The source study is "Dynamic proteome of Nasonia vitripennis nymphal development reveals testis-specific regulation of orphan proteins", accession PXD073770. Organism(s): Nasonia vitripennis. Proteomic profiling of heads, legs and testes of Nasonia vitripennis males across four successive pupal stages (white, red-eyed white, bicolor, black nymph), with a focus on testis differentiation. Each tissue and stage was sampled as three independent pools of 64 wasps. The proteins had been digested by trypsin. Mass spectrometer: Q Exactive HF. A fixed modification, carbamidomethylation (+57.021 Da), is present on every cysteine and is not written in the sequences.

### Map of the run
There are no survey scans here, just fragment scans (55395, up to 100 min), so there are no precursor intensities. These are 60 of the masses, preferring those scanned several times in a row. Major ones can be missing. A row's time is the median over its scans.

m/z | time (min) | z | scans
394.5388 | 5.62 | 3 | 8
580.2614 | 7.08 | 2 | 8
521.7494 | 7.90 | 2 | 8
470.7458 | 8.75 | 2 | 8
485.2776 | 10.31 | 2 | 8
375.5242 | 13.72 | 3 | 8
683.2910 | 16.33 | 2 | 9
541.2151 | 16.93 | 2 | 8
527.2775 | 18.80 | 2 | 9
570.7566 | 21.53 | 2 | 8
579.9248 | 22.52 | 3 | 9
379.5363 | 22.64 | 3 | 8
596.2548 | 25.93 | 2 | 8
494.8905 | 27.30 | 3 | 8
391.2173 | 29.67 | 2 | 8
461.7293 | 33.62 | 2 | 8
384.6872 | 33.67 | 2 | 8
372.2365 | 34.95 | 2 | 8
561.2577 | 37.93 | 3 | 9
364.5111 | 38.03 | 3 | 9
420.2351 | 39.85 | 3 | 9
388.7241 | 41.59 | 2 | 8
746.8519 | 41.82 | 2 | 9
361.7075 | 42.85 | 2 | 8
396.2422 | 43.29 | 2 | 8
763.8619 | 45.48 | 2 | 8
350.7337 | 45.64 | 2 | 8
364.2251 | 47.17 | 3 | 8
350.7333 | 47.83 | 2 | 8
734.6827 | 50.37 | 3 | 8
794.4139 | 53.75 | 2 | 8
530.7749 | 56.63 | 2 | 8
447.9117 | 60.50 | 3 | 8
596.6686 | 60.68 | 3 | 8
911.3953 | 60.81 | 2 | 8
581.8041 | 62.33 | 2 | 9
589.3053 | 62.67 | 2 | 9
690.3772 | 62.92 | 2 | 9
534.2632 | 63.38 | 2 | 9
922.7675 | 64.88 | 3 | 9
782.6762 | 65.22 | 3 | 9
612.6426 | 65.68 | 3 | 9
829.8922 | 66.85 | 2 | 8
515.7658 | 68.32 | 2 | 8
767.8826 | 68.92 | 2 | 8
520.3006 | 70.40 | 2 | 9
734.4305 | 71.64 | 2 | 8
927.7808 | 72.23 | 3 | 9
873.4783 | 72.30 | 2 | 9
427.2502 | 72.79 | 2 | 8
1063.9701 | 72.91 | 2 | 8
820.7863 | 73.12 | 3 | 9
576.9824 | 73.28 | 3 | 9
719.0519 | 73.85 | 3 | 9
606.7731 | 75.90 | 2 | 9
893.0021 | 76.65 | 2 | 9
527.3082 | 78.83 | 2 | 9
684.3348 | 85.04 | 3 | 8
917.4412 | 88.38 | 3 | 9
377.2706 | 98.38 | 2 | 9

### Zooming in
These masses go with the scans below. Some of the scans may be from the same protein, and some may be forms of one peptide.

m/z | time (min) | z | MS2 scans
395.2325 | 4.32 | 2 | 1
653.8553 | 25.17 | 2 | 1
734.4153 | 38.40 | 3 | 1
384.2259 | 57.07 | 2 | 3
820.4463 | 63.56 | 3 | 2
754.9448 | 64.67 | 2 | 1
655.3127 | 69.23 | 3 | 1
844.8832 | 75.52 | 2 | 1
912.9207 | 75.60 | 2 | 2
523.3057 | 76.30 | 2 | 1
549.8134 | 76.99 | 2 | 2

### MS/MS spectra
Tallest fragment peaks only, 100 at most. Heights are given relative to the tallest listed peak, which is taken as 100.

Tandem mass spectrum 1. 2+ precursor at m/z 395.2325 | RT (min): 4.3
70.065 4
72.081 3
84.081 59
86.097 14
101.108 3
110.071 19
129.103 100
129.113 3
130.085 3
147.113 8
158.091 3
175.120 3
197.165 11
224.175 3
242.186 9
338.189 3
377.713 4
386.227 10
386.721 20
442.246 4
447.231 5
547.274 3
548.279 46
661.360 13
Putative peptide: KLTSQGR (confidence 99%)
From: 40S ribosomal protein S19a (100113728, A0A7M7G3M2)
Identified fragments:
175.12 y1
447.23 y4
548.28 y5
661.36 y6
242.19 b2
158.09 y1-NH3
224.18 b2-H2O
101.11 a1
386.23 p-H2O²⁺
386.72 p-NH3²⁺
84.08 immonium K-NH3
86.10 immonium L/I
129.11 immonium R

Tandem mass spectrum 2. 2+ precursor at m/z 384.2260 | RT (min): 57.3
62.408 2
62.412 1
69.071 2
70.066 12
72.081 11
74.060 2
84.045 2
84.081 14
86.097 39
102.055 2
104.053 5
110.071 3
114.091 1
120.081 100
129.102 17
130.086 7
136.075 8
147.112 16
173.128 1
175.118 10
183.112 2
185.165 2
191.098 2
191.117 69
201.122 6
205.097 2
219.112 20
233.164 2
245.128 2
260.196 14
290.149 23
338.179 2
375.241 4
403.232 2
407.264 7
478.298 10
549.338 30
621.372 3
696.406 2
Putative peptide: AFAAFLK (confidence 99%)
From: 40S ribosomal protein S19a (100113728, A0A7M7G3M2)
Identified fragments:
147.11 y1
260.20 y2
407.26 y3
478.30 y4
549.34 y5
696.41 y6
219.11 b2
290.15 b3
129.10 y1-H2O
130.09 y1-NH3
191.12 a2
403.23 int(AAFL)
84.08 immonium K-NH3
86.10 immonium L/I
120.08 immonium F

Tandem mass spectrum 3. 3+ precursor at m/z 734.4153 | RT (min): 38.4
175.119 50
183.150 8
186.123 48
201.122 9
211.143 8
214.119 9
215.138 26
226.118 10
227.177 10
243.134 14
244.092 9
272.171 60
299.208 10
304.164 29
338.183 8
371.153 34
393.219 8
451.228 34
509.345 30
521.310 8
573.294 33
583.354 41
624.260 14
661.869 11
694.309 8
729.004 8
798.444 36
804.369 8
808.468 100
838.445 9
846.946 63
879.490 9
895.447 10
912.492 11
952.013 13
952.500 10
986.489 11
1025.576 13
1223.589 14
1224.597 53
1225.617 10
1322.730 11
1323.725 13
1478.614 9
Putative peptide: LGKPIPSADPTVLNPKPSAGNK (confidence 90%)
From: DZF domain-containing protein (A0A7M7PZ19)
Identified fragments:
573.29 y6
798.44 y8
912.49 y9
1025.58 y10
1322.73 y13
661.87 y13²⁺
846.95 y17²⁺
952.01 y19²⁺
299.21 b3
509.35 b5
879.49 b9
895.45 y9-NH3
838.45 y17-NH3²⁺
371.15 int(PSAD)
1323.73 y13 M+1

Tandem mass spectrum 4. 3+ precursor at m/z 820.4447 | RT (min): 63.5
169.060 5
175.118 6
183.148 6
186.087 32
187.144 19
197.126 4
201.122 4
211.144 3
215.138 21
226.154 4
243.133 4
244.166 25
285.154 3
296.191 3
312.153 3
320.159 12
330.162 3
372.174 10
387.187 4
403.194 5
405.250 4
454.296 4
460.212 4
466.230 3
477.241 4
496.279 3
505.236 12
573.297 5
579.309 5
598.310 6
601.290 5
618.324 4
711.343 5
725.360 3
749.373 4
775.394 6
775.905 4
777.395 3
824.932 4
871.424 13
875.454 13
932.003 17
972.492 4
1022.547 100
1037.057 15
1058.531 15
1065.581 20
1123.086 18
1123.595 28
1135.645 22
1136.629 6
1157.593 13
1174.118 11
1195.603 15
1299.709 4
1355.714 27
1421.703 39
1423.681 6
Putative peptide: ITDGPILTVKPEPNIEQCPLPK (confidence 99%)
From: Uncharacterized protein (A0A7M7H8S1)
Identified fragments:
244.17 y2
454.30 y4
871.42 y7
1195.60 y10
598.31 y10²⁺
1421.70 y12
711.34 y12²⁺
775.39 y13²⁺
824.93 y14²⁺
875.45 y15²⁺
932.00 y16²⁺
1037.06 y18²⁺
1065.58 y19²⁺
1123.09 y20²⁺
215.14 b2
330.16 b3
387.19 b4
1135.65 b11
226.15 y2-H2O
725.36 y6-NH3
197.13 b2-H2O
312.15 b3-H2O
466.23 b5-H2O
579.31 b6-H2O
187.14 a2
1123.60 y20²⁺ M+1

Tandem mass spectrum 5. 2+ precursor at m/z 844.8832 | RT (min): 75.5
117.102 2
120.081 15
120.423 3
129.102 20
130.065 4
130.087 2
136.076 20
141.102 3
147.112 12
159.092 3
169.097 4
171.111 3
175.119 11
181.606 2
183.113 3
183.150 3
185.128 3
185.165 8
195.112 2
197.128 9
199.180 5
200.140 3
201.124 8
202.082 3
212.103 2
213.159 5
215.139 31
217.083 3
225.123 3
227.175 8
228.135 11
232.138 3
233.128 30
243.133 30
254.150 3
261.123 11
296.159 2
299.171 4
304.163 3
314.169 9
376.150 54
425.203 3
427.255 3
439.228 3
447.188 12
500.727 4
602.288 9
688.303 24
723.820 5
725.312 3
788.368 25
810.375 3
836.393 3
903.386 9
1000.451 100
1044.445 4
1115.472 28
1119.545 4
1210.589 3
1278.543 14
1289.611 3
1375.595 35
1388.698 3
Putative peptide: ELAPYDPDWYYTR (confidence 99%)
From: 40S ribosomal protein S19a (100113728, A0A7M7G3M2)
Identified fragments:
175.12 y1
439.23 y3
602.29 y4
788.37 y5
903.39 y6
1000.45 y7
500.73 y7²⁺
1115.47 y8
1278.54 y9
1375.60 y10
688.30 y10²⁺
723.82 y11²⁺
243.13 b2
314.17 b3
225.12 b2-H2O
296.16 b3-H2O
215.14 a2
141.10 int(AP-CO)
169.10 int(AP)
185.13 int(LA)
233.13 int(PY-CO)
261.12 int(PY)
376.15 int(PYD)
447.19 int(APYD)
136.08 immonium Y
159.09 immonium W

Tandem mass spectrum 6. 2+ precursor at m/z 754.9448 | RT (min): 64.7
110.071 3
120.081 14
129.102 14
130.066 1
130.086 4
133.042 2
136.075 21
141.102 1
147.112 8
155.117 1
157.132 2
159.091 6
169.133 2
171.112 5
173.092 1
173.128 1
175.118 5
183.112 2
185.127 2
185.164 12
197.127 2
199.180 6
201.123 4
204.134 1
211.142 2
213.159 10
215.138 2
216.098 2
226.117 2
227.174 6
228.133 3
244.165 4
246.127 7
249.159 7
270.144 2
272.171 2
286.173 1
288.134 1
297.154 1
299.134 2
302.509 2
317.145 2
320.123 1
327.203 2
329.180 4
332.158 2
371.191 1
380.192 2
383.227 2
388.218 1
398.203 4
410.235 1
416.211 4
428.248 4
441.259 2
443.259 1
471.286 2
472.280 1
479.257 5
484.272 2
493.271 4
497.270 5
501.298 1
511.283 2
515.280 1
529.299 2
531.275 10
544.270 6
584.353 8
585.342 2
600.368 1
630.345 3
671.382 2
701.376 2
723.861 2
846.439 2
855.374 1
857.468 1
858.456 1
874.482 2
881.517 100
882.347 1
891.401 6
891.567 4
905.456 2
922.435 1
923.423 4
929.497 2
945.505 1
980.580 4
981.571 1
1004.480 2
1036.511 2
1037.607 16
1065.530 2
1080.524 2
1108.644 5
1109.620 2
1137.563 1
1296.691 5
Putative peptide: VLSTAGVPLSPGAALR (confidence 99%)
From: DZF domain-containing protein (A0A7M7PZ19)
Identified fragments:
175.12 y1
584.35 y6
671.38 y7
881.52 y9
441.26 y9²⁺
980.58 y10
1037.61 y11
1108.64 y12
213.16 b2
472.28 b5
529.30 b6
383.23 b4-H2O
511.28 b6-H2O
185.16 a2
501.30 a6
226.12 int(PGA)
228.13 int(AGV)
297.15 int(PGAA)
317.15 int(STAG)
329.18 int(TAGV)

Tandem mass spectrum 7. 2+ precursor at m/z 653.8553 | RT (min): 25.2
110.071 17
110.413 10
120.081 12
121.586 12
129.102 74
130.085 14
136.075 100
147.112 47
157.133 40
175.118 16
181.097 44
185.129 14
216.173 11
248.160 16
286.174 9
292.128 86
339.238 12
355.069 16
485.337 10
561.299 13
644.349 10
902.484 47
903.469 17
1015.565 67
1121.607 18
Putative peptide: YQISSNEPLKK (confidence 85%)
From: Uncharacterized protein (A0A7M7H8S1)
Identified fragments:
147.11 y1
485.34 y4
902.48 y8
1015.57 y9
292.13 b2
129.10 y1-H2O
130.09 y1-NH3
339.24 int(PLK)
136.08 immonium Y

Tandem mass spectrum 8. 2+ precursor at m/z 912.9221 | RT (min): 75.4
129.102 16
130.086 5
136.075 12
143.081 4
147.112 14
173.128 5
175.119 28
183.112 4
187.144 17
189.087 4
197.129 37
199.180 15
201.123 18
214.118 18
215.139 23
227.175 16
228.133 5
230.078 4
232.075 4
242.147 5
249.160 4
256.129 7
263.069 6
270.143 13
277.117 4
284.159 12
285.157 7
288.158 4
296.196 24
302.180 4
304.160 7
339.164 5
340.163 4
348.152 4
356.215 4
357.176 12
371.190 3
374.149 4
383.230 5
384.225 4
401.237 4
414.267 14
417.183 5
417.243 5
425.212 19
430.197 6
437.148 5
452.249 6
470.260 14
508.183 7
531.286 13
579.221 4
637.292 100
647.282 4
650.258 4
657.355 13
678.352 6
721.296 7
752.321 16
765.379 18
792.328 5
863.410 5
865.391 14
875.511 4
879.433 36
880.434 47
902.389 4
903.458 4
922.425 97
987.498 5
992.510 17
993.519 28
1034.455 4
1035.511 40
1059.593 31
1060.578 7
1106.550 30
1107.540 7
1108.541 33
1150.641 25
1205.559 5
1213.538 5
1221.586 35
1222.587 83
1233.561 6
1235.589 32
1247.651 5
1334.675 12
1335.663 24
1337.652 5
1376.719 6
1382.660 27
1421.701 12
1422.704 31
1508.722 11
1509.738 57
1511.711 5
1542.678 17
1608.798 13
Putative peptide: not identified
Several fragments fit a peptide of similar m/z: ITVSSINDINSFNLER, charge 2, m/z 911.47; its peaks: y1 175.12, b2 215.14, y2 304.16, b4 401.24, y3 417.24, y4 531.29, y5 678.35, y7 879.43, y8 992.51, y9 1107.54, y10 1221.59, y11 1334.68, y12 1421.70

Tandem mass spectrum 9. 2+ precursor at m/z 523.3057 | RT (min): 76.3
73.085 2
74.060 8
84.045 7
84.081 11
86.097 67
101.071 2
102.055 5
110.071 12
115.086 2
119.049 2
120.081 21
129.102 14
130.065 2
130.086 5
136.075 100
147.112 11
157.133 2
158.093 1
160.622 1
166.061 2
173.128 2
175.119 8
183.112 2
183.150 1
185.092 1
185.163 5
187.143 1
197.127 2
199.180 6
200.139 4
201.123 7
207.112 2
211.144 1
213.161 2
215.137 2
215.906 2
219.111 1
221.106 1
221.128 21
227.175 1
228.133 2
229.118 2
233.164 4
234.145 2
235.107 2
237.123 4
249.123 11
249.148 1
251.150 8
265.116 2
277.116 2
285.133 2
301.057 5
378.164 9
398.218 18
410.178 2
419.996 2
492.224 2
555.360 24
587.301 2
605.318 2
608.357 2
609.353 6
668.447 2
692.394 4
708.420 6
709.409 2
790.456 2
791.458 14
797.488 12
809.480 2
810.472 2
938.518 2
Putative peptide: TFEIPGIIR (confidence 99%)
From: Actin-related protein 10 (A0A7M6W8J3)
Identified fragments:
175.12 y1
555.36 y5
668.45 y6
797.49 y7
249.12 b2
378.16 b3
158.09 y1-NH3
74.06 a1
221.13 a2
84.05 immonium E-H2O
86.10 immonium L/I
102.06 immonium E
120.08 immonium F

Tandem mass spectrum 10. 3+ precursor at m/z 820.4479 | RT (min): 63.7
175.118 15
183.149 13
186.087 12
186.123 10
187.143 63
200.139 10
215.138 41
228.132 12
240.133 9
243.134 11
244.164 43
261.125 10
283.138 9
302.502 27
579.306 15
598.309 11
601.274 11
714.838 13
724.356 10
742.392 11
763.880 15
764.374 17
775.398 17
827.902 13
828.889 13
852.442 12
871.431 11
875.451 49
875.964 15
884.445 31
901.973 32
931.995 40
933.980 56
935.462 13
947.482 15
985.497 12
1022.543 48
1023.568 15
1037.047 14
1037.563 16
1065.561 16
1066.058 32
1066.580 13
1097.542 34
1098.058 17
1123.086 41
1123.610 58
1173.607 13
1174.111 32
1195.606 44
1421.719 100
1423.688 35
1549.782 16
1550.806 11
Same precursor as scan 4 and at about the same time. Shared peaks include that scan's y10²⁺, y12, y13²⁺, y15²⁺, y16²⁺, y18²⁺, y19²⁺ and y20²⁺.
Putative peptide: ITDGPILTVKPEPNIEQCPLPK (confidence 90%)
From: Uncharacterized protein (A0A7M7H8S1)
Identified fragments:
244.16 y2
742.39 y6
871.43 y7
1195.61 y10
598.31 y10²⁺
1421.72 y12
1549.78 y13
775.40 y13²⁺
875.45 y15²⁺
932.00 y16²⁺
1037.05 y18²⁺
1065.56 y19²⁺
1123.09 y20²⁺
1173.61 y21²⁺
215.14 b2
579.31 b6-H2O
187.14 a2
200.14 int(NI-CO)
228.13 int(NI)
243.13 int(IE)
1066.06 y19²⁺ M+1
1174.11 y21²⁺ M+1

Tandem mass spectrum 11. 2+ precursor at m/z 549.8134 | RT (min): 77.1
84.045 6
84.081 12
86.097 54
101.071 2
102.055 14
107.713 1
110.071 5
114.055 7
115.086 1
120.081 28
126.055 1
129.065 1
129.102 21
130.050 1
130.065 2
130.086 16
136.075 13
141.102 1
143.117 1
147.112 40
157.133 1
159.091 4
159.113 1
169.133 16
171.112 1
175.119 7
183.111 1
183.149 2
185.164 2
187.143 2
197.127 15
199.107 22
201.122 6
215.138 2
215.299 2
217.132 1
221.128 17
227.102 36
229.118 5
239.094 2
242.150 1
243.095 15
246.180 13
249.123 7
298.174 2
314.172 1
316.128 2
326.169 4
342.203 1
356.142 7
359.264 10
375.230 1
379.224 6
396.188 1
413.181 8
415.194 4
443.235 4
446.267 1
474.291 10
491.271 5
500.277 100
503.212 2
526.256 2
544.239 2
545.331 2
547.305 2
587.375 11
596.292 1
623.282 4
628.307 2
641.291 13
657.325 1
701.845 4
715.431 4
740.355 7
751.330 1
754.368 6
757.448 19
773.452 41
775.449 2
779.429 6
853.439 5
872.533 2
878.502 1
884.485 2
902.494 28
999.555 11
Putative peptide: VPEWIDIVK (confidence 99%)
From: 40S ribosomal protein S19a (100113728, A0A7M7G3M2)
Identified fragments:
147.11 y1
246.18 y2
359.26 y3
474.29 y4
587.38 y5
773.45 y6
902.49 y7
999.56 y8
500.28 y8²⁺
197.13 b2
326.17 b3
740.36 b6
853.44 b7
129.10 y1-H2O
130.09 y1-NH3
884.49 y7-H2O
443.24 y7-NH3²⁺
491.27 y8-H2O²⁺
169.13 a2
298.17 a3
199.11 int(PE-CO)
201.12 int(ID-CO)
227.10 int(PE)
229.12 int(ID)
316.13 int(EW)
342.20 int(IDI)
413.18 int(PEW)
415.19 int(WID)
544.24 int(EWID)
641.29 int(PEWID)
754.37 int(PEWIDI)
84.05 immonium E-H2O
84.08 immonium K-NH3
86.10 immonium L/I
102.06 immonium E
159.09 immonium W

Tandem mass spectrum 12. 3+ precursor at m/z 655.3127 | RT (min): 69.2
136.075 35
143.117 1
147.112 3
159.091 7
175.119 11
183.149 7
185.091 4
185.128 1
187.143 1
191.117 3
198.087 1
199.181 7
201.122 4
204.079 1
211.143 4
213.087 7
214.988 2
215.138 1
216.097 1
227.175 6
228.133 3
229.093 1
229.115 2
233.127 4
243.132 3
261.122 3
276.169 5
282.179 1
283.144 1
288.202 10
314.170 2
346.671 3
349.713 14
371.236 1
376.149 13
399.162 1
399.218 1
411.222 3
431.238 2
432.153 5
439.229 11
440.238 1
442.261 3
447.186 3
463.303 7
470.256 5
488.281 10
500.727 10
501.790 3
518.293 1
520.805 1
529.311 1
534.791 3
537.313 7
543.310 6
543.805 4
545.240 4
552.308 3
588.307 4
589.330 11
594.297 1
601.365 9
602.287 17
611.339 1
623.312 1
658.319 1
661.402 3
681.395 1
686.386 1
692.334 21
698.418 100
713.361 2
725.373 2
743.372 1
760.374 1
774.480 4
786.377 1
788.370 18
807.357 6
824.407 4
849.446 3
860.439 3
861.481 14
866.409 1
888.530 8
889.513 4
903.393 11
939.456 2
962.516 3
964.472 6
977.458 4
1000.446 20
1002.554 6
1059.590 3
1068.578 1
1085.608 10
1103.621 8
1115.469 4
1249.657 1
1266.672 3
Against scan 5, the neutral mass is about 275.16 Da heavier. Shared peaks include that scan's y1, y3, y4, y5, y6, y7, y7²⁺ and y8. Moved by the same mass: scan 5's b2 to 518.29 (b4 here), b3 to 589.33 (b5 here).
Putative peptide: FKELAPYDPDWYYTR (confidence 99%)
From: 40S ribosomal protein S19a (100113728, A0A7M7G3M2)
Identified fragments:
175.12 y1
439.23 y3
602.29 y4
788.37 y5
903.39 y6
1000.45 y7
500.73 y7²⁺
1115.47 y8
276.17 b2
518.29 b4
589.33 b5
686.39 b6
849.45 b7
964.47 b8
282.18 int(LAP)
314.17 int(ELA)
376.15 int(PYD)
399.16 int(PDW)
411.22 int(ELAP)
442.26 int(KELA)
447.19 int(APYD)
136.08 immonium Y
159.09 immonium W

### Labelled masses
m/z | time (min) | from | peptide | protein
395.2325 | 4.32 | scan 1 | KLTSQGR | 40S ribosomal protein S19a (A0A7M7G3M2)
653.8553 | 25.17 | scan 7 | YQISSNEPLKK | Uncharacterized protein (A0A7M7H8S1)
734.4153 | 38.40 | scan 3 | LGKPIPSADPTVLNPKPSAGNK | DZF domain-containing protein (A0A7M7PZ19)
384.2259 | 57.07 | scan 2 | AFAAFLK | 40S ribosomal protein S19a (A0A7M7G3M2)
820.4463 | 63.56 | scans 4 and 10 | ITDGPILTVKPEPNIEQCPLPK | Uncharacterized protein (A0A7M7H8S1)
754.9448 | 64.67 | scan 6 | VLSTAGVPLSPGAALR | DZF domain-containing protein (A0A7M7PZ19)
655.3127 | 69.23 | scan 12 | FKELAPYDPDWYYTR | 40S ribosomal protein S19a (A0A7M7G3M2)
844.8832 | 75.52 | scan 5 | ELAPYDPDWYYTR | 40S ribosomal protein S19a (A0A7M7G3M2)
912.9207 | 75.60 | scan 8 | not assigned | -
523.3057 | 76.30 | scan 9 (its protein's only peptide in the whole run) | TFEIPGIIR | Actin-related protein 10 (A0A7M6W8J3) (rests on one peptide)
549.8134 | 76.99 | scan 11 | VPEWIDIVK | 40S ribosomal protein S19a (A0A7M7G3M2)

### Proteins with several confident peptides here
- Scans 1, 2, 5, 11 and 12: 5 peptides of 40S ribosomal protein S19a (100113728, A0A7M7G3M2). These scans cover residues 17-23, 30-38, 42-56 and 122-128 of its 154 residues.
- Scans 3 and 6: 2 peptides of DZF domain-containing protein (A0A7M7PZ19). These scans cover residues 339-360 and 856-871 of its 981 residues.
- Scans 4, 7 and 10: 2 peptides of Uncharacterized protein (A0A7M7H8S1). These scans cover residues 160-170 and 397-418 of its 422 residues.